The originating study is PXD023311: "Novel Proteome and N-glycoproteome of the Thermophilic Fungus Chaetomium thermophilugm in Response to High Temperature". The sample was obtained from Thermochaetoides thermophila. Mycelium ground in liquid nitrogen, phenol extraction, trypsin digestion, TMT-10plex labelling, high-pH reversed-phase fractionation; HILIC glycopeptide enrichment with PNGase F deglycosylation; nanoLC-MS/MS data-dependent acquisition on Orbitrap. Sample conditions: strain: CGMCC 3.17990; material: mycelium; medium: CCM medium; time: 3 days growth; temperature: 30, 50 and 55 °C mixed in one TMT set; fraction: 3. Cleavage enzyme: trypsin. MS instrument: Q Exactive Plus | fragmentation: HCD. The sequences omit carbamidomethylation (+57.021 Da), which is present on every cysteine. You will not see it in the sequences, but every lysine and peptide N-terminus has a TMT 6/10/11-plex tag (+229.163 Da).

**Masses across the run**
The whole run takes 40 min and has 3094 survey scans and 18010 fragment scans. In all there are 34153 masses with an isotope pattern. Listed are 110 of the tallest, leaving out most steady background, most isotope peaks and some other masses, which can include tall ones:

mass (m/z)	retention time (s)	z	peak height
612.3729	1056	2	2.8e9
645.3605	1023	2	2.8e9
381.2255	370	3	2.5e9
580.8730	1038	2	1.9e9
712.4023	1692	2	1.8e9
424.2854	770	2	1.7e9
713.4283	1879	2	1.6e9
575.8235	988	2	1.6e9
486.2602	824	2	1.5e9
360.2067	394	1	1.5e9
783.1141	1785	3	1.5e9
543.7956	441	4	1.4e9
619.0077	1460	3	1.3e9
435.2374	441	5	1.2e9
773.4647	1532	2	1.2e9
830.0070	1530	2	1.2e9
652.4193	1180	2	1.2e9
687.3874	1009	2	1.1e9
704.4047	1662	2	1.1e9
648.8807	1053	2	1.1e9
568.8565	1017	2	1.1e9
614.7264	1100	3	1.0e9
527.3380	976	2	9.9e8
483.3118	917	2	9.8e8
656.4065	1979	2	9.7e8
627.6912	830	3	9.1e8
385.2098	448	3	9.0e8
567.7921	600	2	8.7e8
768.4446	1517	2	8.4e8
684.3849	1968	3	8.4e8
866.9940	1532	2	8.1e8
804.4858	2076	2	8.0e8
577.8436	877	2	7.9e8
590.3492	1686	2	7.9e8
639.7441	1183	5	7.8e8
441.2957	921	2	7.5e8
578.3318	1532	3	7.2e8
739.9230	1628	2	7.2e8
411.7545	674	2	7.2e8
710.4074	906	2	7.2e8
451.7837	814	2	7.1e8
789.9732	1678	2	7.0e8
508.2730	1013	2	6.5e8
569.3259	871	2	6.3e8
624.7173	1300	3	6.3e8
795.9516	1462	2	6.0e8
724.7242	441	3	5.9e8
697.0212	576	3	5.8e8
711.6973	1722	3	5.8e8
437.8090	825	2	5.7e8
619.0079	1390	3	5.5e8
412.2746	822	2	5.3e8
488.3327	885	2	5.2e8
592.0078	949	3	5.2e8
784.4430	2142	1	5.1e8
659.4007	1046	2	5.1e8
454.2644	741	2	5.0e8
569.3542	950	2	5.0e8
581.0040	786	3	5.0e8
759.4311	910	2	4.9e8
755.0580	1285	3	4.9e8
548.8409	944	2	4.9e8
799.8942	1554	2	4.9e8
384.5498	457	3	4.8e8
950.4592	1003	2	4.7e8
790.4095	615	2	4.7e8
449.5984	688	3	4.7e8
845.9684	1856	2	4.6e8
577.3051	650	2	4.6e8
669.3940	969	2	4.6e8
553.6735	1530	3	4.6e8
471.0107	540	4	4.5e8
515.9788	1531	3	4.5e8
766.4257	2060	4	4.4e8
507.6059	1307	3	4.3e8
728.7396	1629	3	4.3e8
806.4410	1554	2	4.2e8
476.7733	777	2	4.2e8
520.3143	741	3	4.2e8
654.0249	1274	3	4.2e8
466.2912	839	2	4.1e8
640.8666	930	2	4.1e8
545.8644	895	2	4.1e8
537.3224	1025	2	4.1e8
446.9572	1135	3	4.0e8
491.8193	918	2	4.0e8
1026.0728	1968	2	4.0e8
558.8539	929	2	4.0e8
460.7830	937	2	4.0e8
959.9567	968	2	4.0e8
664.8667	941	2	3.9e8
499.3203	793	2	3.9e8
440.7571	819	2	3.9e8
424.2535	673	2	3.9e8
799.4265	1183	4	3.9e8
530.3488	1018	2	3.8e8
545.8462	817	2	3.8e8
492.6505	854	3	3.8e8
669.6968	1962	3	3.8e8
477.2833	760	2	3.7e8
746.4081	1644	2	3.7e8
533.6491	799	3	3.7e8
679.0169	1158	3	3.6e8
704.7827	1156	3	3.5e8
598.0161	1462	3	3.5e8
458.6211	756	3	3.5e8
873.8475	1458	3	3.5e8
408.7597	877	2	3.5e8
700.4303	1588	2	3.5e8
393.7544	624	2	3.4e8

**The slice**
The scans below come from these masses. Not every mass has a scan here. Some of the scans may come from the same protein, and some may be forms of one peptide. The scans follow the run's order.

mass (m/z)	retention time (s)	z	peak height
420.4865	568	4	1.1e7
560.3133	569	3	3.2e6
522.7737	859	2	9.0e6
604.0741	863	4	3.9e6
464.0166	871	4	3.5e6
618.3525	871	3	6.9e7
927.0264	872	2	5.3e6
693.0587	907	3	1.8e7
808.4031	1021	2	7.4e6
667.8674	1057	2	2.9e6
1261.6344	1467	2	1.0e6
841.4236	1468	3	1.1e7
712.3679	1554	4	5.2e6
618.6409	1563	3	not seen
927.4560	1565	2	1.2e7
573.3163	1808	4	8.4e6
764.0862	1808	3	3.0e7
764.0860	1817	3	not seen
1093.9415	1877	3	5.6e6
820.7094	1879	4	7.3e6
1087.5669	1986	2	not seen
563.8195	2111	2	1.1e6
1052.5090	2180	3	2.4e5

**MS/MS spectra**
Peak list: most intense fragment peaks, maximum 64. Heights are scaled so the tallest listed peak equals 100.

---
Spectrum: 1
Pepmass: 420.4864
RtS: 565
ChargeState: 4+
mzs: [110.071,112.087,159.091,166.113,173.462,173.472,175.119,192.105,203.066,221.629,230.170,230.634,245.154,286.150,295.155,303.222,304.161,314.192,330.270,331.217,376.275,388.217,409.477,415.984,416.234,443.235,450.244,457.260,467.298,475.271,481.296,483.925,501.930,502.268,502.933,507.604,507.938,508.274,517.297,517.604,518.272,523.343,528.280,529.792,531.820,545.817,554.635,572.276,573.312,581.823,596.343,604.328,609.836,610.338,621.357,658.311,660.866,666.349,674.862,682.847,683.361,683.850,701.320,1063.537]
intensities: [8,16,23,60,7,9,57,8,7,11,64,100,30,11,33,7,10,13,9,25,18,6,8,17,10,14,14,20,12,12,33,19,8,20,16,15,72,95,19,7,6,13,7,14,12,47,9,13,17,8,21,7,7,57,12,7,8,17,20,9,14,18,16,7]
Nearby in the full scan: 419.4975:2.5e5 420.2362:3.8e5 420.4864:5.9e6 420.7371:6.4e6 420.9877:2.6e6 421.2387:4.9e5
Putative peptide: TWSKEEERR
P(correct): 99%
Protein: Spermidine synthase-like protein (CTHT_0062570, G0SE62, Chaetomium thermophilum)
Explained peaks:
175.119 y(1) +R
166.113 y(2)^2 +R
230.634 y(3)^2 +E
295.155 y(4)^2 +E
581.823 y(7)^2 +SKE
388.217 y(7)^3
450.244 y(8)^3 +W
331.217 b(1) +T
517.297 b(2) +W
604.328 b(3) +S
481.296 b(4)^2 +K
545.817 b(5)^2 +E
610.338 b(6)^2 +E
674.862 b(7)^2 +E
314.192 y(2)-NH3
443.235 y(3)-NH3
221.629 y(3)-H2O^2
572.276 y(4)-NH3
286.150 y(4)-H2O^2
701.320 y(5)-NH3
529.792 y(6)-NH3^2
573.312 y(7)-NH3^2
666.349 b(7)-NH3^2
303.222 a(1)
415.984 precursor-H2O^4
416.234 precursor-NH3^4
112.087 Imm-R-NH3
159.091 Imm-W
230.170 whole tag

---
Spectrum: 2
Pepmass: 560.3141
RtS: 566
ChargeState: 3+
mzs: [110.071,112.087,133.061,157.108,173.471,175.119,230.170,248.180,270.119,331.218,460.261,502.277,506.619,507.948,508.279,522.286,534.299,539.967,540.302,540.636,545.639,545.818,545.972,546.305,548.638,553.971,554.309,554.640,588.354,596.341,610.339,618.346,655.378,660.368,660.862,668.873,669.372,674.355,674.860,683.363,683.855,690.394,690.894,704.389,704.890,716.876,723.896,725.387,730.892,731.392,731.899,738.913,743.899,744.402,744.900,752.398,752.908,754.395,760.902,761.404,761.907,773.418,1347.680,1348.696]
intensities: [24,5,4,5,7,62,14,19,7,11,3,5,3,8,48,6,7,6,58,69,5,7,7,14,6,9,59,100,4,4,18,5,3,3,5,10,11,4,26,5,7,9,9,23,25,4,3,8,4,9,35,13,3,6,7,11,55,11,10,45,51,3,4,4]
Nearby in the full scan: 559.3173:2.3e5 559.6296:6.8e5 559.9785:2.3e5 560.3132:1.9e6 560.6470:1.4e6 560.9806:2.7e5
Same neutral mass as scan 1, in a different charge state and at about the same time. The peaks in common include that scan's b(1), b(5)^2, b(6)^2, b(7)^2 and y(1).
Putative peptide: TWSKEEERR
P(correct): 98%
Protein: Spermidine synthase-like protein (CTHT_0062570, G0SE62, Chaetomium thermophilum)
Explained peaks:
175.119 y(1) +R
460.261 y(3) +ER
331.218 b(1) +T
545.818 b(5)^2
610.339 b(6)^2 +E
674.860 b(7)^2 +E
752.908 b(8)^2 +R
157.108 y(1)-H2O
743.899 b(8)-H2O^2
744.402 b(8)-NH3^2
554.309 precursor-H2O^3
554.640 precursor-NH3^3
112.087 Imm-R-NH3
230.170 whole tag
744.900 b(8)-NH3^2 13C

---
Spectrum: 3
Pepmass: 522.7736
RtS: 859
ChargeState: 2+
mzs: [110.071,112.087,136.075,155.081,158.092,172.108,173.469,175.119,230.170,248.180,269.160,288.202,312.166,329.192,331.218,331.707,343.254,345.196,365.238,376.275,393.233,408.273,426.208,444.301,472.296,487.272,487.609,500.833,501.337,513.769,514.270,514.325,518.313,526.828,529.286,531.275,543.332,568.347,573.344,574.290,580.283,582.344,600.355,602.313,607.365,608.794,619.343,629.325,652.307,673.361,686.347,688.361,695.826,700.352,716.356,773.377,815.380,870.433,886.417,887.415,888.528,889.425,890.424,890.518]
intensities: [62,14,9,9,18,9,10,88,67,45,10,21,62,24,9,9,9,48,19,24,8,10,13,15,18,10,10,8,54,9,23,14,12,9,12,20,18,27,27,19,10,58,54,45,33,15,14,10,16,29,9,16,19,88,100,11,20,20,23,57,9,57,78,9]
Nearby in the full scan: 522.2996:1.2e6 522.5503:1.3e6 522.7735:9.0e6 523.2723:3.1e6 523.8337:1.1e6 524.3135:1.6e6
Putative peptide: DWANPGR
P(correct): 98%
Protein: Putative signal recognition particle protein (CTHT_0006870, G0RYJ0, Chaetomium thermophilum)
Explained peaks:
175.119 y(1) +R
329.192 y(3) +PG
514.270 y(5) +AN
700.352 y(6) +W
345.196 b(1) +D
531.275 b(2) +W
602.313 b(3) +A
716.356 b(4) +N
870.433 b(6) +PG
158.092 y(1)-NH3
312.166 y(3)-NH3
426.208 y(4)-NH3
688.361 a(4)
513.769 precursor-H2O^2
112.087 Imm-R-NH3
230.170 whole tag

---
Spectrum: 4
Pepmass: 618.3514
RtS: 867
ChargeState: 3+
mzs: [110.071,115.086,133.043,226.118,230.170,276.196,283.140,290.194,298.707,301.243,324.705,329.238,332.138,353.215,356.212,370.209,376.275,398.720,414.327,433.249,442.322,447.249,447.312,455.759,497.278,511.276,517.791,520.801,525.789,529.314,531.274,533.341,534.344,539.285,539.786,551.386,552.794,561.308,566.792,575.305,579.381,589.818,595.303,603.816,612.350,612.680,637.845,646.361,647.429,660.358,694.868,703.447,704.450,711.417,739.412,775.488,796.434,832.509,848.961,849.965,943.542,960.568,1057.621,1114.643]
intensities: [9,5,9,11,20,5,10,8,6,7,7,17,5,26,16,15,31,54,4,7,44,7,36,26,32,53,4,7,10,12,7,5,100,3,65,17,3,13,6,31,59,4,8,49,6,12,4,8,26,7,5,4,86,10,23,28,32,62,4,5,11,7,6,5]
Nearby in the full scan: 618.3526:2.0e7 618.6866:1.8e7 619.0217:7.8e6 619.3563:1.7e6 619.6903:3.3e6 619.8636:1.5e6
Putative peptide: VLHCGPQGAGLSAK
P(correct): 99%
Protein: 3-hydroxyisobutyrate dehydrogenase (CTHT_0036890, G0S7M8, Chaetomium thermophilum)
Explained peaks:
376.275 y(1) +K
447.312 y(2) +A
534.344 y(3) +S
647.429 y(4) +L
704.450 y(5) +G
775.488 y(6) +A
832.509 y(7) +G
960.568 y(8) +Q
1057.621 y(9) +P
529.314 y(9)^2
1114.643 y(10) +G
637.845 y(11)^2 +C
329.238 b(1) +V
442.322 b(2) +L
579.381 b(3) +H
290.194 b(3)^2
739.412 b(4) +C
370.209 b(4)^2
796.434 b(5) +G
398.720 b(5)^2
447.249 b(6)^2 +P
511.276 b(7)^2 +Q
539.786 b(8)^2 +G
575.305 b(9)^2 +A
603.816 b(10)^2 +G
660.358 b(11)^2 +L
943.542 y(8)-NH3
520.801 y(9)-NH3^2
531.274 b(8)-NH3^2
566.792 b(9)-NH3^2
595.303 b(10)-NH3^2
694.868 b(12)-H2O^2
301.243 a(1)
414.327 a(2)
551.386 a(3)
711.417 a(4)
612.350 precursor-H2O^3
612.680 precursor-NH3^3
226.118 int. PQ
283.140 int. GPQ
110.071 Imm-H
133.043 Imm-C(cam)
230.170 whole tag

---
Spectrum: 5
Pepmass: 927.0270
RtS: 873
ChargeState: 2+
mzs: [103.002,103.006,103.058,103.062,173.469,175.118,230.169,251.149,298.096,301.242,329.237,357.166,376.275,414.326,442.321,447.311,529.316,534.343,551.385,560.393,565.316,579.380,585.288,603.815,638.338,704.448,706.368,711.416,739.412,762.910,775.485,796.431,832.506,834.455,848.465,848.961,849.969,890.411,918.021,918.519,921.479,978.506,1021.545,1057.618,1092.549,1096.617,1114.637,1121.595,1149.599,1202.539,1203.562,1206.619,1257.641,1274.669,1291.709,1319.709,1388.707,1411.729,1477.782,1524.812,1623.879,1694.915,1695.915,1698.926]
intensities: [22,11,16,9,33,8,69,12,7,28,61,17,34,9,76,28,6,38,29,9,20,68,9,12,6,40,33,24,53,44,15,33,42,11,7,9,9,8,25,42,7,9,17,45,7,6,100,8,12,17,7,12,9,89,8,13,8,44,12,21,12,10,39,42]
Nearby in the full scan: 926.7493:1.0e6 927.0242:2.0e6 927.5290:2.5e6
The same neutral mass as scan 4, in a different charge state and at about the same time. Recurring here: scan 4's y(2), y(3), y(5), y(6), y(7), y(9), y(9)^2 and y(10).
Putative peptide: VLHCGPQGAGLSAK
P(correct): 99%
Protein: 3-hydroxyisobutyrate dehydrogenase (CTHT_0036890, G0S7M8, Chaetomium thermophilum)
Explained peaks:
376.275 y(1) +K
447.311 y(2) +A
534.343 y(3) +S
704.448 y(5) +GL
775.485 y(6) +A
832.506 y(7) +G
1057.618 y(9) +PQ
529.316 y(9)^2
1114.637 y(10) +G
1274.669 y(11) +C
1411.729 y(12) +H
706.368 y(12)^2
1524.812 y(13) +L
762.910 y(13)^2
329.237 b(1) +V
442.321 b(2) +L
579.380 b(3) +H
739.412 b(4) +C
796.431 b(5) +G
1021.545 b(7) +PQ
1149.599 b(9) +GA
1206.619 b(10) +G
603.815 b(10)^2
1319.709 b(11) +L
1477.782 b(13) +SA
1257.641 y(11)-NH3
301.242 a(1)
414.326 a(2)
551.385 a(3)
711.416 a(4)
1291.709 a(11)
918.021 precursor-H2O^2
918.519 precursor-NH3^2
251.149 int. LH
298.096 int. HC
230.169 whole tag

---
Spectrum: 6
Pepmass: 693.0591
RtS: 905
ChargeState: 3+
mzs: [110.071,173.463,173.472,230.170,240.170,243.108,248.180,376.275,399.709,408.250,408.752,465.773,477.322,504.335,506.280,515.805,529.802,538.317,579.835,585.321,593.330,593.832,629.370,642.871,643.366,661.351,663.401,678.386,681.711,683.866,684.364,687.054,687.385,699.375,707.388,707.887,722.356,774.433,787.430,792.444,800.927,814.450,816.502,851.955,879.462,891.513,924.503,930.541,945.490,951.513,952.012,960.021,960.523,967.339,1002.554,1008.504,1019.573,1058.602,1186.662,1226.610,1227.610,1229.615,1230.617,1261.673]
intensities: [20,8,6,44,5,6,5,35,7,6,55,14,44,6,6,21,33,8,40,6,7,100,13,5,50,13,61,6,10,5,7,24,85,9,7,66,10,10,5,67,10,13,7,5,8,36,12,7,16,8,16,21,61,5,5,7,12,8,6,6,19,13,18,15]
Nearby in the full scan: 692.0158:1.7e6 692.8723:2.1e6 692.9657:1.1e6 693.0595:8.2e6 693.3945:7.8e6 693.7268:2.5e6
Putative peptide: NKDNQQVEWTK
P(correct): 99%
Protein: Adenylyl cyclase-associated protein (CTHT_0034130, G0S645, Chaetomium thermophilum)
Explained peaks:
376.275 y(1) +K
477.322 y(2) +T
663.401 y(3) +W
792.444 y(4) +E
891.513 y(5) +V
1019.573 y(6) +Q
1261.673 y(8) +NQ
816.502 b(3) +NKD
408.752 b(3)^2
930.541 b(4) +N
465.773 b(4)^2
1058.602 b(5) +Q
529.802 b(5)^2
1186.662 b(6) +Q
593.832 b(6)^2
643.366 b(7)^2 +V
707.887 b(8)^2 +E
800.927 b(9)^2 +W
774.433 y(4)-H2O
1002.554 y(6)-NH3
585.321 b(6)-NH3^2
699.375 b(8)-NH3^2
687.054 precursor-H2O^3
687.385 precursor-NH3^3
243.108 int. NQ
230.170 whole tag

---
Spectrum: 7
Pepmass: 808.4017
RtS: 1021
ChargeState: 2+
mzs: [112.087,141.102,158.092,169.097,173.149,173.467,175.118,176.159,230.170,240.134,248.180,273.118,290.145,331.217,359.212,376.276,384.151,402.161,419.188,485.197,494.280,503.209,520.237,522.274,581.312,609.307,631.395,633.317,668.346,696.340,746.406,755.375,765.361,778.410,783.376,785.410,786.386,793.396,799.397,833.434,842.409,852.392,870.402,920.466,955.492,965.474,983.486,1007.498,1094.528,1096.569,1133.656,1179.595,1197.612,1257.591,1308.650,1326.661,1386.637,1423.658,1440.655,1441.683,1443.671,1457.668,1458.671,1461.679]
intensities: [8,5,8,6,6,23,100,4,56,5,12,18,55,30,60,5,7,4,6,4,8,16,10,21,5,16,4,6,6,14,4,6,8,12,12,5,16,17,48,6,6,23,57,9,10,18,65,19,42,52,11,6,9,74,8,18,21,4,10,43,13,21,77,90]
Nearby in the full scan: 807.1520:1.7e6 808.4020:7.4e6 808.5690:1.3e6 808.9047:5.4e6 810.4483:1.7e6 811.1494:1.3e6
Putative peptide: EYSSSSLITEDR
P(correct): 99%
Protein: Phosphoglycerate mutase-like protein (CTHT_0035340, G0S6R6, Chaetomium thermophilum)
Explained peaks:
175.118 y(1) +R
290.145 y(2) +D
419.188 y(3) +E
520.237 y(4) +T
633.317 y(5) +I
746.406 y(6) +L
833.434 y(7) +S
920.466 y(8) +S
1007.498 y(9) +S
1094.528 y(10) +S
1257.591 y(11) +Y
359.212 b(1) +E
522.274 b(2) +Y
609.307 b(3) +S
696.340 b(4) +S
783.376 b(5) +S
870.402 b(6) +S
983.486 b(7) +L
1096.569 b(8) +I
1197.612 b(9) +T
1326.661 b(10) +E
1441.683 b(11) +D
158.092 y(1)-NH3
273.118 y(2)-NH3
402.161 y(3)-NH3
503.209 y(4)-NH3
765.361 b(5)-H2O
852.392 b(6)-H2O
965.474 b(7)-H2O
1308.650 b(10)-H2O
331.217 a(1)
494.280 a(2)
581.312 a(3)
668.346 a(4)
755.375 a(5)
842.409 a(6)
955.492 a(7)
799.397 precursor-H2O^2
112.087 Imm-R-NH3
230.170 whole tag

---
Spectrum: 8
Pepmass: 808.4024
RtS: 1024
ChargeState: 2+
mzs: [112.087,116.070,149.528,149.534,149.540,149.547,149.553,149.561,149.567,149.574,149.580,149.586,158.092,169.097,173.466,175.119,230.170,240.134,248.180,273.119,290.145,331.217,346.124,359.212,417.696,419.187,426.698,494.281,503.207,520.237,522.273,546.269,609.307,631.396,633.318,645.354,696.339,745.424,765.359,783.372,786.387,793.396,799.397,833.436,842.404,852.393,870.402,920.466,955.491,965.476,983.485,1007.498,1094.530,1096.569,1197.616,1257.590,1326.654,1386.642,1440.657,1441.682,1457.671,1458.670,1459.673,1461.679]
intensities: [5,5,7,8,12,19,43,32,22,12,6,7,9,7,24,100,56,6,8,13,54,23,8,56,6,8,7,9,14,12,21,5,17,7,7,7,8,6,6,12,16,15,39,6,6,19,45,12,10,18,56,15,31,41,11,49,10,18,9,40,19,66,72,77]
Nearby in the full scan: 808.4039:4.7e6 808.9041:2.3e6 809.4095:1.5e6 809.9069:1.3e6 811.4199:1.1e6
The same precursor as scan 7 and at about the same time. The peaks in common include scan 7's y(3), y(4), y(5), y(7), y(8), y(9), y(10) and y(11).
Putative peptide: EYSSSSLITEDR
P(correct): 99%
Protein: Phosphoglycerate mutase-like protein (CTHT_0035340, G0S6R6, Chaetomium thermophilum)
Explained peaks:
175.119 y(1) +R
290.145 y(2) +D
419.187 y(3) +E
520.237 y(4) +T
633.318 y(5) +I
833.436 y(7) +SL
920.466 y(8) +S
1007.498 y(9) +S
1094.530 y(10) +S
1257.590 y(11) +Y
359.212 b(1) +E
522.273 b(2) +Y
609.307 b(3) +S
696.339 b(4) +S
783.372 b(5) +S
870.402 b(6) +S
983.485 b(7) +L
1096.569 b(8) +I
1197.616 b(9) +T
1326.654 b(10) +E
1441.682 b(11) +D
158.092 y(1)-NH3
273.119 y(2)-NH3
503.207 y(4)-NH3
765.359 b(5)-H2O
852.393 b(6)-H2O
965.476 b(7)-H2O
331.217 a(1)
494.281 a(2)
842.404 a(6)
955.491 a(7)
799.397 precursor-H2O^2
346.124 int. TED
112.087 Imm-R-NH3
230.170 whole tag

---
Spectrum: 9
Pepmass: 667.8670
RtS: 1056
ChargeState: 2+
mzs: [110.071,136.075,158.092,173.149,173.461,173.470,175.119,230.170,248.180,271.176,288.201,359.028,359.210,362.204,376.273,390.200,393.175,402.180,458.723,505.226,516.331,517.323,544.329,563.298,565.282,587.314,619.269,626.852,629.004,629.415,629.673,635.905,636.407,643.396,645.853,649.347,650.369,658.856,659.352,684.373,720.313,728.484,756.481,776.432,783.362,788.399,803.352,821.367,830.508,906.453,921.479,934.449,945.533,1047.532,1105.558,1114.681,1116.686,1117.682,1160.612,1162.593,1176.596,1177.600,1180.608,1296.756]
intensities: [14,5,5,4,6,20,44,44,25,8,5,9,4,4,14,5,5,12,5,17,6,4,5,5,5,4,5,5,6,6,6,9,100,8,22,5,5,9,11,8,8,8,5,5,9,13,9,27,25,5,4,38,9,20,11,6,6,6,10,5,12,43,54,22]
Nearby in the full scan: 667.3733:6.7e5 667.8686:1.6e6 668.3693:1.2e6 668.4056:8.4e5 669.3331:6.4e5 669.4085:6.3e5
Putative peptide: CN(+0.98)NTTIILR
P(correct): 99%
Protein: Adenylyl cyclase-associated protein (CTHT_0034130, G0S645, Chaetomium thermophilum)
Explained peaks:
175.119 y(1) +R
288.201 y(2) +L
830.508 y(7)
945.533 y(8) +N(+0.98)
390.200 b(1) +C
505.226 b(2) +N(+0.98)
619.269 b(3) +N
720.313 b(4) +T
821.367 b(5) +T
934.449 b(6) +I
1047.532 b(7) +I
1160.612 b(8) +L
158.092 y(1)-NH3
271.176 y(2)-NH3
803.352 b(5)-H2O
362.204 a(1)
906.453 a(6)
658.856 precursor-H2O^2
659.352 precursor-NH3^2
230.170 whole tag

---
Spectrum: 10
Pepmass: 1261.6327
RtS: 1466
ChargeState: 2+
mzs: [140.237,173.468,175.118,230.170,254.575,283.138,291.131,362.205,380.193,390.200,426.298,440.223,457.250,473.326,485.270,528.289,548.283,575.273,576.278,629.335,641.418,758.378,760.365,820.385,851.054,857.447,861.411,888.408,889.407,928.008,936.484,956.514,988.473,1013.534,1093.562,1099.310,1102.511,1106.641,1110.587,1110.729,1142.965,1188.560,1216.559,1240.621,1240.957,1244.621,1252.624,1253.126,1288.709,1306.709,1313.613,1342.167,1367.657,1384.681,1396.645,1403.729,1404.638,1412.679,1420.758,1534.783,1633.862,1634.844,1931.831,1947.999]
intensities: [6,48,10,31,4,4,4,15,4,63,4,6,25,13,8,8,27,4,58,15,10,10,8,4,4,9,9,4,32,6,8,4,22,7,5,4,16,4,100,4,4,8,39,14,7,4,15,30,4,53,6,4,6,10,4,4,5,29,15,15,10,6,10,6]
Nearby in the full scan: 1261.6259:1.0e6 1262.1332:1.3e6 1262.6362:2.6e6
Putative peptide: CWPSEVNNPVPGVVETAPANR
P(correct): 99%
Protein: 3-hydroxyisobutyrate dehydrogenase (CTHT_0036890, G0S7M8, Chaetomium thermophilum)
Explained peaks:
175.118 y(1) +R
457.250 y(4) +PAN
528.289 y(5) +A
629.335 y(6) +T
758.378 y(7) +E
857.447 y(8) +V
956.514 y(9) +V
1013.534 y(10) +G
1110.587 y(11) +P
1306.709 y(13) +PV
1420.758 y(14) +N
1534.783 y(15) +N
1633.862 y(16) +V
390.200 b(1) +C
576.278 b(2) +W
760.365 b(4) +PS
889.407 b(5) +E
988.473 b(6) +V
1102.511 b(7) +N
1216.559 b(8) +N
1313.613 b(9) +P
1412.679 b(10) +V
440.223 y(4)-NH3
1093.562 y(11)-NH3
1403.729 y(14)-NH3
362.205 a(1)
548.283 a(2)
861.411 a(5)
1188.560 a(8)
1384.681 a(10)
1252.624 precursor-H2O^2
1253.126 precursor-NH3^2
283.138 int. PAN
230.170 whole tag

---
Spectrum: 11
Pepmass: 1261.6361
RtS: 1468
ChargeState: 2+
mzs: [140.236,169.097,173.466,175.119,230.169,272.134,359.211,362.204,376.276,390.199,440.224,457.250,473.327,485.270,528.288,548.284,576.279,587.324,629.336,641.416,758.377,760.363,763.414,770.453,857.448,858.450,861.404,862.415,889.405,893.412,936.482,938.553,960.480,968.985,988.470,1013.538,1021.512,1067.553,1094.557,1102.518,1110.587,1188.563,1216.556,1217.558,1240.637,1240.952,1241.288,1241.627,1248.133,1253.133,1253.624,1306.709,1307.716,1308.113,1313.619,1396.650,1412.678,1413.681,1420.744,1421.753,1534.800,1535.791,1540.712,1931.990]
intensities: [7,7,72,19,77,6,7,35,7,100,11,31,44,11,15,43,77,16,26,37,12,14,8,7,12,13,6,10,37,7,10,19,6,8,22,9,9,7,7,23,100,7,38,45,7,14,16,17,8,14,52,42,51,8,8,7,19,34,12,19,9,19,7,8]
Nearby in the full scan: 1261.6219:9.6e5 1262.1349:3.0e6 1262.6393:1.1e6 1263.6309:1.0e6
Same precursor as scan 10 and at about the same time. Shared peaks include scan 10's y(6), y(7), y(8), y(10), y(11), y(13), y(14) and y(15).
Putative peptide: CWPSEVNNPVPGVVETAPANR
P(correct): 99%
Protein: 3-hydroxyisobutyrate dehydrogenase (CTHT_0036890, G0S7M8, Chaetomium thermophilum)
Explained peaks:
175.119 y(1) +R
457.250 y(4) +PAN
528.288 y(5) +A
629.336 y(6) +T
758.377 y(7) +E
857.448 y(8) +V
1013.538 y(10) +GV
1110.587 y(11) +P
1306.709 y(13) +PV
1420.744 y(14) +N
1534.800 y(15) +N
390.199 b(1) +C
576.279 b(2) +W
760.363 b(4) +PS
889.405 b(5) +E
988.470 b(6) +V
1102.518 b(7) +N
1216.556 b(8) +N
1313.619 b(9) +P
1412.678 b(10) +V
272.134 y(2)-NH3
440.224 y(4)-NH3
362.204 a(1)
548.284 a(2)
960.480 a(6)
1188.563 a(8)
169.097 int. AP
230.169 whole tag
858.450 y(8) 13C
1217.558 b(8) 13C
1307.716 y(13) 13C
1421.753 y(14) 13C

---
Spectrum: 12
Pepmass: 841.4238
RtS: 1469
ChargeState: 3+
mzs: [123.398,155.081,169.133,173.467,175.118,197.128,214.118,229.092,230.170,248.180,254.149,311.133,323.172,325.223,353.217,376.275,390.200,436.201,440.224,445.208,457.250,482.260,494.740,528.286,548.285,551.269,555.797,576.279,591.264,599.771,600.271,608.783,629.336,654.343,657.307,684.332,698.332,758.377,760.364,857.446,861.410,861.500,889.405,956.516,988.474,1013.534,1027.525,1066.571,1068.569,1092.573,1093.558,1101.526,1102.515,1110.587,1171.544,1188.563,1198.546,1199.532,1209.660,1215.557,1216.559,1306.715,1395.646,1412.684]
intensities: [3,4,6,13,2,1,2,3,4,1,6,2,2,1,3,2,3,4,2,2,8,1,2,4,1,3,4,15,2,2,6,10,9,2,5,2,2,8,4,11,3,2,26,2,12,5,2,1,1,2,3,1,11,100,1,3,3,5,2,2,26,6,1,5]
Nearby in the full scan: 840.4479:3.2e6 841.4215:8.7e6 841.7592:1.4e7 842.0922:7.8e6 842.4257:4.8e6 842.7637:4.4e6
Same neutral mass as scan 10, at another charge and at about the same time. Shared peaks include scan 10's y(5), y(6), y(7), y(8), y(9), y(10), y(11) and y(13).
Putative peptide: CWPSEVNNPVPGVVETAPANR
P(correct): 99%
Protein: 3-hydroxyisobutyrate dehydrogenase (CTHT_0036890, G0S7M8, Chaetomium thermophilum)
Explained peaks:
175.118 y(1) +R
457.250 y(4) +PAN
528.286 y(5) +A
629.336 y(6) +T
758.377 y(7) +E
857.446 y(8) +V
956.516 y(9) +V
1013.534 y(10) +G
1110.587 y(11) +P
555.797 y(11)^2
1209.660 y(12) +V
1306.715 y(13) +P
390.200 b(1) +C
576.279 b(2) +W
760.364 b(4) +PS
889.405 b(5) +E
988.474 b(6) +V
1102.515 b(7) +N
1216.559 b(8) +N
1412.684 b(10) +PV
440.224 y(4)-NH3
1092.573 y(11)-H2O
1093.558 y(11)-NH3
1198.546 b(8)-H2O
1199.532 b(8)-NH3
1395.646 b(10)-NH3
548.285 a(2)
861.410 a(5)
1188.563 a(8)
155.081 int. PG
169.133 int. PV-CO
197.128 int. PV
214.118 int. VN
229.092 int. NN
254.149 int. VPG
353.217 int. VPGV
482.260 int. PGVVE
230.170 whole tag

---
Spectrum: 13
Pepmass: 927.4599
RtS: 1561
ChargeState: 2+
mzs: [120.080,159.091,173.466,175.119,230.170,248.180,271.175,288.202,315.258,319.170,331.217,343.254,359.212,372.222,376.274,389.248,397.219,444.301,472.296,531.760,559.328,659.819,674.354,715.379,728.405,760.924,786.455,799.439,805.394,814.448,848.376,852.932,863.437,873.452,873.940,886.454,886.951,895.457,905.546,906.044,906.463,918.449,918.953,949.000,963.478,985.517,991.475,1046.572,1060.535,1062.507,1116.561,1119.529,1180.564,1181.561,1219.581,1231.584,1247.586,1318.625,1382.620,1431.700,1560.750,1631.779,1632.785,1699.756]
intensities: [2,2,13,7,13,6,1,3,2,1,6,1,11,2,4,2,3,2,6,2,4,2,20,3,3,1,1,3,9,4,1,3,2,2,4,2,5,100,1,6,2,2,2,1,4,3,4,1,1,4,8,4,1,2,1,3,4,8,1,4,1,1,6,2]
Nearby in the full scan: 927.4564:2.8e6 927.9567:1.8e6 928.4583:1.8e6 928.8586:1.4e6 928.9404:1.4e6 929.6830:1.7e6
Putative peptide: EISDMWAGQAM(+15.99)TLR
P(correct): 99%
Protein: Spermidine synthase-like protein (CTHT_0062570, G0SE62, Chaetomium thermophilum)
Explained peaks:
175.119 y(1) +R
288.202 y(2) +L
389.248 y(3) +T
863.437 y(8)
1180.564 y(10) +MW
1382.620 y(12) +SD
359.212 b(1) +E
472.296 b(2) +I
559.328 b(3) +S
674.354 b(4) +D
805.394 b(5) +M
991.475 b(6) +W
1062.507 b(7) +A
1119.529 b(8) +G
1247.586 b(9) +Q
1318.625 b(10) +A
271.175 y(2)-NH3
372.222 y(3)-NH3
728.405 y(7)-CH4SO
799.439 y(8)-CH4SO
985.517 y(9)-CH4SO
1116.561 y(10)-CH4SO
1231.584 y(11)-CH4SO
1431.700 y(13)-CH4SO
331.217 a(1)
444.301 a(2)
963.478 a(6)
895.457 precursor-CH4SO^2
918.449 precursor-H2O^2
159.091 Imm-W
230.170 whole tag
918.953 precursor-H2O^2 13C
1181.561 y(10) 13C

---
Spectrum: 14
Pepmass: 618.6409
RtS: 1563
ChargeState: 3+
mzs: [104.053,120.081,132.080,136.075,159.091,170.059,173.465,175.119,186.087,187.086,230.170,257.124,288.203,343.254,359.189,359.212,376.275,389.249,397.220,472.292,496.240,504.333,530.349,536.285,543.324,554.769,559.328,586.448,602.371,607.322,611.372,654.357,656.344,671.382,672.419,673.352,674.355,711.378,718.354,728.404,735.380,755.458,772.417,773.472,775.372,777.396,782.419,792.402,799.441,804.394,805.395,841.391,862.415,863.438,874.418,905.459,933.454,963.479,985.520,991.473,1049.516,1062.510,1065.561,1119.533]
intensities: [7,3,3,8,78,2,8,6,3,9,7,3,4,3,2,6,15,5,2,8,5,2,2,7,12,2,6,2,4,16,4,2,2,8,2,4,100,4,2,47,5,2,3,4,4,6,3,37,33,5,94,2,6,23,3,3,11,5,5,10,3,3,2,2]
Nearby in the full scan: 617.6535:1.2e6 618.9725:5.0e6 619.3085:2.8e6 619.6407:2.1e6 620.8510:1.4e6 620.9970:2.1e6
Same neutral mass as scan 13, at another charge and at about the same time. Recurring here: that scan's b(5), b(6), b(7), b(8), y(1), y(2), y(3) and y(8).
Putative peptide: EISDMWAGQAM(+15.99)TLR
P(correct): 99%
Protein: Spermidine synthase-like protein (CTHT_0062570, G0SE62, Chaetomium thermophilum)
Explained peaks:
175.119 y(1) +R
288.203 y(2) +L
389.249 y(3) +T
536.285 y(4) +M(+15.99)
607.322 y(5) +A
735.380 y(6) +Q
792.402 y(7) +G
863.438 y(8) +A
1049.516 y(9) +W
359.212 b(1) +E
472.292 b(2) +I
559.328 b(3) +S
674.355 b(4) +D
805.395 b(5) +M
991.473 b(6) +W
1062.510 b(7) +A
1119.533 b(8) +G
543.324 y(5)-CH4SO
671.382 y(6)-CH4SO
718.354 y(6)-NH3
359.189 y(6)-H2O^2
728.404 y(7)-CH4SO
775.372 y(7)-NH3
799.441 y(8)-CH4SO
985.520 y(9)-CH4SO
656.344 b(4)-H2O
777.396 a(5)
963.479 a(6)
186.087 int. GQ
257.124 int. AGQ
104.053 Imm-M
159.091 Imm-W
230.170 whole tag

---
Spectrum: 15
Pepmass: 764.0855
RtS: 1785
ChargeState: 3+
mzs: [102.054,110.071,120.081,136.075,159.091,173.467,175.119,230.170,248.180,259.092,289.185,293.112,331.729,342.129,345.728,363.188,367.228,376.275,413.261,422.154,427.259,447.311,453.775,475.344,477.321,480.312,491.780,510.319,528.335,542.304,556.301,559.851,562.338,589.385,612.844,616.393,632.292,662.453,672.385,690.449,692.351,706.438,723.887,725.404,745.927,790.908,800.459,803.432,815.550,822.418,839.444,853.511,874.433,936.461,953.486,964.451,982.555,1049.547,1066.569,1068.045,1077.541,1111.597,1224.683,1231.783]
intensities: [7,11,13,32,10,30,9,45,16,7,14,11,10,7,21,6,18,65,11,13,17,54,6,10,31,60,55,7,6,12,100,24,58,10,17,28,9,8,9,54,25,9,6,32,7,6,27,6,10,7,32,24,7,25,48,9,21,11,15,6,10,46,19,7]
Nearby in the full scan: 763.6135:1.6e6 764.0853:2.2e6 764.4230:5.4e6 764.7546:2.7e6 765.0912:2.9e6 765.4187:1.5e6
Putative peptide: HLPIYEELLNNYDAK
P(correct): 99%
Protein: Adenosine kinase (CTHT_0023100, G0S4P9, Chaetomium thermophilum)
Explained peaks:
376.275 y(1) +K
447.311 y(2) +A
562.338 y(3) +D
725.404 y(4) +Y
839.444 y(5) +N
953.486 y(6) +N
1066.569 y(7) +L
367.228 b(1) +H
480.312 b(2) +L
289.185 b(3)^2 +P
690.449 b(4) +I
345.728 b(4)^2
853.511 b(5) +Y
427.259 b(5)^2
982.555 b(6) +E
491.780 b(6)^2
1111.597 b(7) +E
556.301 b(7)^2
1224.683 b(8) +L
612.844 b(8)^2
822.418 y(5)-NH3
936.461 y(6)-NH3
1049.547 y(7)-NH3
662.453 a(4)
259.092 int. EE
293.112 int. YE
422.154 int. YEE
632.292 int. PIYEE
102.054 Imm-E
110.071 Imm-H
136.075 Imm-Y
230.170 whole tag

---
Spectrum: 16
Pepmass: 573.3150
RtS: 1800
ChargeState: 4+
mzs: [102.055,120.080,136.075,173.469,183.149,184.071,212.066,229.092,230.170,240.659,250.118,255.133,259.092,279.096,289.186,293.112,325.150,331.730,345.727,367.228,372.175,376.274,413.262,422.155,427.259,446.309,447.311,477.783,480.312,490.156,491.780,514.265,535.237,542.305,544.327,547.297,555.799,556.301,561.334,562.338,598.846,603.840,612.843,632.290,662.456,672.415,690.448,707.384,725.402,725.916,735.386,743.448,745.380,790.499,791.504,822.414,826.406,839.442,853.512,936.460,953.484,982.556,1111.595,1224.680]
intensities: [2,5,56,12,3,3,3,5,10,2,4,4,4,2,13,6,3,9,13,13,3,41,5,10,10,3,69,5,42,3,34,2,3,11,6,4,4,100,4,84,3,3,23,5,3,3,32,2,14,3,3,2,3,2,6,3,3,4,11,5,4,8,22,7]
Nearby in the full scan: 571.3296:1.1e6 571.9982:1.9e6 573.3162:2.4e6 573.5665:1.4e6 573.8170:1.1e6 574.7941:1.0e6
Same neutral mass as scan 15, at another charge and at about the same time. Shared peaks include that scan's b(8), b(8)^2, y(1), y(2), y(3), y(4), y(5) and y(6).
Putative peptide: HLPIYEELLNNYDAK
P(correct): 99%
Protein: Adenosine kinase (CTHT_0023100, G0S4P9, Chaetomium thermophilum)
Explained peaks:
376.274 y(1) +K
447.311 y(2) +A
562.338 y(3) +D
725.402 y(4) +Y
839.442 y(5) +N
953.484 y(6) +N
367.228 b(1) +H
480.312 b(2) +L
240.659 b(2)^2
289.186 b(3)^2 +P
690.448 b(4) +I
345.727 b(4)^2
853.512 b(5) +Y
427.259 b(5)^2
982.556 b(6) +E
491.780 b(6)^2
1111.595 b(7) +E
556.301 b(7)^2
1224.680 b(8) +L
612.843 b(8)^2
544.327 y(3)-H2O
707.384 y(4)-H2O
822.414 y(5)-NH3
936.460 y(6)-NH3
547.297 b(7)-H2O^2
603.840 b(8)-H2O^2
662.456 a(4)
229.092 int. NN
259.092 int. EE
279.096 int. YD
293.112 int. YE
372.175 int. EEL
422.155 int. YEE
535.237 int. IYEE
632.290 int. PIYEE
102.055 Imm-E
136.075 Imm-Y
230.170 whole tag

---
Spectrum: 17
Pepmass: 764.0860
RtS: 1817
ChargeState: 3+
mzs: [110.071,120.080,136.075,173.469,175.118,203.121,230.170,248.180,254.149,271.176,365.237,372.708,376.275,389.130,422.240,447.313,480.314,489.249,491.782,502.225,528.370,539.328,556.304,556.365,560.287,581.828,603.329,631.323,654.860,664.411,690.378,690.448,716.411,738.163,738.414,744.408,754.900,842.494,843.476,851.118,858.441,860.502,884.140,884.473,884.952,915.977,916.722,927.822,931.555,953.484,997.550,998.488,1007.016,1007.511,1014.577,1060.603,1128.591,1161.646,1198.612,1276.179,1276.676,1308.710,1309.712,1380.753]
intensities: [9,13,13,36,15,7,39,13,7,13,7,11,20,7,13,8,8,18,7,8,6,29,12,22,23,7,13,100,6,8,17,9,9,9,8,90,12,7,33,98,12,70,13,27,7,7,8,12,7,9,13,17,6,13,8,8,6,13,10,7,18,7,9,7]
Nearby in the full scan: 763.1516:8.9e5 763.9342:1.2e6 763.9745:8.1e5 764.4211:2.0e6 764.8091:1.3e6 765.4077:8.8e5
The same precursor as scan 15. Shared peaks include scan 15's b(2), b(4), b(6)^2, b(7)^2, y(1), y(2) and y(6).
Putative peptide: HLPIYEELLNNYDAK
P(correct): 90%
Protein: Adenosine kinase (CTHT_0023100, G0S4P9, Chaetomium thermophilum)
Explained peaks:
376.275 y(1) +K
447.313 y(2) +A
953.484 y(6)
1308.710 y(9) +ELL
654.860 y(9)^2
480.314 b(2) +HL
690.448 b(4) +PI
491.782 b(6)^2 +YE
556.304 b(7)^2 +E
1161.646 y(8)-H2O
581.828 y(8)-NH3^2
110.071 Imm-H
136.075 Imm-Y
230.170 whole tag
1309.712 y(9) 13C

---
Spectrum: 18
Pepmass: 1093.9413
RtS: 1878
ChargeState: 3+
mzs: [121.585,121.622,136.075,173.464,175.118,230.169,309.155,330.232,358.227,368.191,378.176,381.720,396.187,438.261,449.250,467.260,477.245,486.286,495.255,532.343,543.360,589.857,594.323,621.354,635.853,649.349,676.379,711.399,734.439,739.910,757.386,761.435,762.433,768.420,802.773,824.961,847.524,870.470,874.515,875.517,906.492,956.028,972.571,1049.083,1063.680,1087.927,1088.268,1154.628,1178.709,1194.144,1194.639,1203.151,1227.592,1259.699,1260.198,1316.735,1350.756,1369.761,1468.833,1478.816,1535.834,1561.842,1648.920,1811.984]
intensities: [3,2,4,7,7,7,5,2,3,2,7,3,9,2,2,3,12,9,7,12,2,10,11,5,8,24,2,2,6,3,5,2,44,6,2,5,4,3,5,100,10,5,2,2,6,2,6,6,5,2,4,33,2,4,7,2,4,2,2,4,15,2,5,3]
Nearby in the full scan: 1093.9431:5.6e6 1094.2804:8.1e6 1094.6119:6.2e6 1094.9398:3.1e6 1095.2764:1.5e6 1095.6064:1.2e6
Putative peptide: GAQYILPPNSVVYIGGAGDDKYAAILR
P(correct): 99%
Protein: Adenosine kinase (CTHT_0023100, G0S4P9, Chaetomium thermophilum)
Explained peaks:
175.118 y(1) +R
543.360 y(5)
1063.680 y(7) +KY
532.343 y(7)^2
1178.709 y(8) +D
589.857 y(8)^2
1350.756 y(10) +GD
711.399 y(11)^2 +A
1478.816 y(12) +G
739.910 y(12)^2
1535.834 y(13) +G
768.420 y(13)^2
1648.920 y(14) +I
824.961 y(14)^2
1811.984 y(15) +Y
906.492 y(15)^2
956.028 y(16)^2 +V
1049.083 y(18)^2 +SV
1154.628 y(20)^2 +PN
1203.151 y(21)^2 +P
1259.699 y(22)^2 +L
358.227 b(2) +GA
486.286 b(3) +Q
649.349 b(4) +Y
762.433 b(5) +I
875.517 b(6) +L
972.571 b(7) +P
1369.761 b(11)
1468.833 b(12) +V
1194.144 y(21)-H2O^2
1194.639 y(21)-NH3^2
330.232 a(2)
621.354 a(4)
734.439 a(5)
847.524 a(6)
1088.268 precursor-NH3^3
309.155 int. PPN
396.187 int. PPNS
495.255 int. PPNSV
594.323 int. PPNSVV
136.075 Imm-Y
230.169 whole tag
1260.198 y(22)^2 13C

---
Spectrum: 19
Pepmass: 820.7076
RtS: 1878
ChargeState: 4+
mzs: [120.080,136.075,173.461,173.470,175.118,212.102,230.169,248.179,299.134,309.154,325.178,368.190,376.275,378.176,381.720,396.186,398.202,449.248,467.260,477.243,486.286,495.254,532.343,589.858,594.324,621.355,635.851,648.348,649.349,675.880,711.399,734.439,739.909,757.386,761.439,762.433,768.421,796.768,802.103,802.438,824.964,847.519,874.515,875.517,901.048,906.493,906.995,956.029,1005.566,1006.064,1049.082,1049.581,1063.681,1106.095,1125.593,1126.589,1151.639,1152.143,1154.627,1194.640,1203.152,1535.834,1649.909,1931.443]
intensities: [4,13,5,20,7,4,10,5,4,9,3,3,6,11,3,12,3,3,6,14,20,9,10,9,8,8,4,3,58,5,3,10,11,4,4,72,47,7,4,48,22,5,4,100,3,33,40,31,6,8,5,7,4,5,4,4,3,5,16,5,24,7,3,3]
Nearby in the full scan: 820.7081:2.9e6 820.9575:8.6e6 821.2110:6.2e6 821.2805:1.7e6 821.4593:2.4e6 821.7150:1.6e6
The same neutral mass as scan 18, at another charge and at about the same time. Recurring here: scan 18's y(13), y(13)^2, y(14)^2, y(15)^2, y(16)^2, y(18)^2, y(20)^2 and y(21)^2.
Putative peptide: GAQYILPPNSVVYIGGAGDDKYAAILR
P(correct): 99%
Protein: Adenosine kinase (CTHT_0023100, G0S4P9, Chaetomium thermophilum)
Explained peaks:
175.118 y(1) +R
1063.681 y(7)
532.343 y(7)^2
589.858 y(8)^2 +D
675.880 y(10)^2 +GD
711.399 y(11)^2 +A
739.909 y(12)^2 +G
1535.834 y(13) +G
768.421 y(13)^2
824.964 y(14)^2 +I
906.493 y(15)^2 +Y
956.029 y(16)^2 +V
1005.566 y(17)^2 +V
1049.082 y(18)^2 +S
1106.095 y(19)^2 +N
1154.627 y(20)^2 +P
1203.152 y(21)^2 +P
802.438 y(21)^3
486.286 b(3) +GAQ
649.349 b(4) +Y
762.433 b(5) +I
875.517 b(6) +L
1194.640 y(21)-NH3^2
621.355 a(4)
734.439 a(5)
847.519 a(6)
212.102 int. PN
299.134 int. PNS
309.154 int. PPN
396.186 int. PPNS
398.202 int. PNSV
495.254 int. PPNSV
594.324 int. PPNSVV
136.075 Imm-Y
230.169 whole tag
906.995 y(15)^2 13C
1006.064 y(17)^2 13C
1049.581 y(18)^2 13C

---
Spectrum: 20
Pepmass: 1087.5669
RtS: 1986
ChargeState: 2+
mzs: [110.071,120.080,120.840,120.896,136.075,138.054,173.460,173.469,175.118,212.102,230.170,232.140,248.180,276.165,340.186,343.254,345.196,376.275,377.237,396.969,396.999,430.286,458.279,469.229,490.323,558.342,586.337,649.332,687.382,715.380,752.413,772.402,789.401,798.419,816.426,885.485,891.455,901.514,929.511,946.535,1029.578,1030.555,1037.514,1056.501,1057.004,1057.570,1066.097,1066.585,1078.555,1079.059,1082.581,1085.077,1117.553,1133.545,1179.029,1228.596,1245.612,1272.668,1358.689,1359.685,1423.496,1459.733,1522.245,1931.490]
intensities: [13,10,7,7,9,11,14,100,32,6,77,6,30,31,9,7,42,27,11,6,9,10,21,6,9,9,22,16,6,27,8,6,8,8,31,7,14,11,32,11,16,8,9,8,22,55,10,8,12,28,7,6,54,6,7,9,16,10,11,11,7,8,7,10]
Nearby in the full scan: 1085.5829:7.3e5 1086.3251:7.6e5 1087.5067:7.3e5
Putative peptide: DLQETLQPELEMIETR
P(correct): 99%
Protein: Putative hmp1 protein (CTHT_0051240, G0SDC0, Chaetomium thermophilum)
Explained peaks:
175.118 y(1) +R
276.165 y(2) +T
649.332 y(5) +MIE
891.455 y(7) +LE
1117.553 y(9) +PE
1245.612 y(10) +Q
1358.689 y(11) +L
1459.733 y(12) +T
345.196 b(1) +D
458.279 b(2) +L
586.337 b(3) +Q
715.380 b(4) +E
816.426 b(5) +T
929.511 b(6) +L
1057.570 b(7) +Q
798.419 b(5)-H2O
430.286 a(2)
558.342 a(3)
687.382 a(4)
901.514 a(6)
1029.578 a(7)
1078.555 precursor-H2O^2
340.186 int. PEL
469.229 int. PELE
230.170 whole tag
1079.059 precursor-H2O^2 13C
1359.685 y(11) 13C

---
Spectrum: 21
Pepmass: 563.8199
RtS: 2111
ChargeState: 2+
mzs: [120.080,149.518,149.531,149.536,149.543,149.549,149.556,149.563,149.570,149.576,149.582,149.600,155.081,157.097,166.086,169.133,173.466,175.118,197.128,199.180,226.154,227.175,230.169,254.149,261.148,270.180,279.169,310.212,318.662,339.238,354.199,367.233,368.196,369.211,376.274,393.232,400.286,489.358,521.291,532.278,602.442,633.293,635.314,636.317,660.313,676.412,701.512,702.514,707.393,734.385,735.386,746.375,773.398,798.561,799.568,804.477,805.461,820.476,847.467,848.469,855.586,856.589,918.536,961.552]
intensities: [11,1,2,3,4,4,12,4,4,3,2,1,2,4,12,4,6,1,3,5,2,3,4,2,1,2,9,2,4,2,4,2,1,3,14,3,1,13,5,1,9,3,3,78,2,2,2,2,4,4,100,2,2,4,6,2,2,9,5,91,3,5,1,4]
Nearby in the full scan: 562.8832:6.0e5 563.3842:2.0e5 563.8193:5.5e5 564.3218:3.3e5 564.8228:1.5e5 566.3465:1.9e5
Putative peptide: YQDVLIF
P(correct): 99%
Protein: Spermidine synthase-like protein (CTHT_0062570, G0SE62, Chaetomium thermophilum)
Explained peaks:
166.086 y(1) +F
279.169 y(2) +I
393.232 b(1) +Y
521.291 b(2) +Q
636.317 b(3) +D
735.386 b(4) +V
848.469 b(5) +L
961.552 b(6) +I
707.393 a(4)
820.476 a(5)
199.180 int. LI-CO
227.175 int. LI
120.080 Imm-F
230.169 whole tag

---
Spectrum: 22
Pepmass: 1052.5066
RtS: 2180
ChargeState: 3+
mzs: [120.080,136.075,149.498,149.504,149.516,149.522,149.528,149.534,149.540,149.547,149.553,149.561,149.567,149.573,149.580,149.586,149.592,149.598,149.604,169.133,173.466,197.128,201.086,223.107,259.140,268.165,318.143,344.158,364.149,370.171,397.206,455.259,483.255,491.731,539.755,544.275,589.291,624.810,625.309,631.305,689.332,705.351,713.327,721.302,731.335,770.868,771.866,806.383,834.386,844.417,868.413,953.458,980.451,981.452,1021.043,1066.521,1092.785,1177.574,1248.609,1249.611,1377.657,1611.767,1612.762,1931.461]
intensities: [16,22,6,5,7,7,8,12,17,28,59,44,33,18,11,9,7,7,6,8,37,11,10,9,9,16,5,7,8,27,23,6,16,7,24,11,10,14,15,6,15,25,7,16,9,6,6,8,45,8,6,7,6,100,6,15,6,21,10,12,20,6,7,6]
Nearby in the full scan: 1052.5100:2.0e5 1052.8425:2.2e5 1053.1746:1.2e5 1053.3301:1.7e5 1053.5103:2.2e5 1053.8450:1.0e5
Putative peptide: DCSEIFPVAEYAYTTIPTYPSGQIGF
P(correct): 90%
Protein: Spermidine synthase-like protein (CTHT_0062570, G0SE62, Chaetomium thermophilum)
Explained peaks:
223.107 y(2) +GF
705.351 y(7)
868.413 y(8) +Y
1066.521 y(10) +PT
721.302 b(4)
834.386 b(5) +I
981.452 b(6) +F
1177.574 b(8) +PV
1248.609 b(9) +A
1377.657 b(10) +E
1611.767 b(12) +YA
953.458 a(6)
268.165 int. PVA
364.149 int. AEY
370.171 int. PSGQ
397.206 int. PVAE
483.255 int. PSGQI
631.305 int. PVAEYA
120.080 Imm-F
136.075 Imm-Y
1249.611 b(9) 13C
1612.762 b(12) 13C

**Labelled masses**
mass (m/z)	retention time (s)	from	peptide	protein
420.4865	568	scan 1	TWSKEEERR	Spermidine synthase-like protein (G0SE62)
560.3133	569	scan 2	TWSKEEERR	Spermidine synthase-like protein (G0SE62)
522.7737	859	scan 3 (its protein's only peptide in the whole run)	DWANPGR	Putative signal recognition particle protein (G0RYJ0) (rests on one peptide)
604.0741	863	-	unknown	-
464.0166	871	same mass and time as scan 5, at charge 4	VLHCGPQGAGLSAK	3-hydroxyisobutyrate dehydrogenase (G0S7M8)
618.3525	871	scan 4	VLHCGPQGAGLSAK	3-hydroxyisobutyrate dehydrogenase (G0S7M8)
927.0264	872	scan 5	VLHCGPQGAGLSAK	3-hydroxyisobutyrate dehydrogenase (G0S7M8)
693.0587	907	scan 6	NKDNQQVEWTK	Adenylyl cyclase-associated protein (G0S645)
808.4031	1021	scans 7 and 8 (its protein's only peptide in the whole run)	EYSSSSLITEDR	Phosphoglycerate mutase-like protein (G0S6R6) (rests on one peptide)
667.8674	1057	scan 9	CN(+0.98)NTTIILR	Adenylyl cyclase-associated protein (G0S645)
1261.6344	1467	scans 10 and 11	CWPSEVNNPVPGVVETAPANR	3-hydroxyisobutyrate dehydrogenase (G0S7M8)
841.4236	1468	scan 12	CWPSEVNNPVPGVVETAPANR	3-hydroxyisobutyrate dehydrogenase (G0S7M8)
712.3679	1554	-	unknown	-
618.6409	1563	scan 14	EISDMWAGQAM(+15.99)TLR	Spermidine synthase-like protein (G0SE62)
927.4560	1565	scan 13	EISDMWAGQAM(+15.99)TLR	Spermidine synthase-like protein (G0SE62)
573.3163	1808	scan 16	HLPIYEELLNNYDAK	Adenosine kinase (G0S4P9)
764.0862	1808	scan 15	HLPIYEELLNNYDAK	Adenosine kinase (G0S4P9)
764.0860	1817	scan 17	HLPIYEELLNNYDAK	Adenosine kinase (G0S4P9)
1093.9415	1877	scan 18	GAQYILPPNSVVYIGGAGDDKYAAILR	Adenosine kinase (G0S4P9)
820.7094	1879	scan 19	GAQYILPPNSVVYIGGAGDDKYAAILR	Adenosine kinase (G0S4P9)
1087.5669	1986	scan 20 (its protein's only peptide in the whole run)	DLQETLQPELEMIETR	Putative hmp1 protein (G0SDC0) (rests on one peptide)
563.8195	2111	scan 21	YQDVLIF	Spermidine synthase-like protein (G0SE62)
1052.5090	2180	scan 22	DCSEIFPVAEYAYTTIPTYPSGQIGF	Spermidine synthase-like protein (G0SE62)

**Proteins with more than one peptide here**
- Scans 1, 2, 13, 14, 21 and 22: 4 peptides of Spermidine synthase-like protein (CTHT_0062570, G0SE62, Chaetomium thermophilum). These scans cover residues 19-32, 44-50, 220-245 and 262-270 of its 296 residues.
- Scans 4, 5, 10, 11 and 12: 2 peptides of 3-hydroxyisobutyrate dehydrogenase (CTHT_0036890, G0S7M8, Chaetomium thermophilum). These scans cover residues 199-212 and 254-274 of its 338 residues.
- Scans 6 and 9: 2 peptides of Adenylyl cyclase-associated protein (CTHT_0034130, G0S645, Chaetomium thermophilum). These scans cover residues 217-227 and 414-422 of its 540 residues.
- Scans 15, 16, 17, 18 and 19: 2 peptides of Adenosine kinase (CTHT_0023100, G0S4P9, Chaetomium thermophilum). These scans cover residues 45-59 and 72-98 of its 348 residues.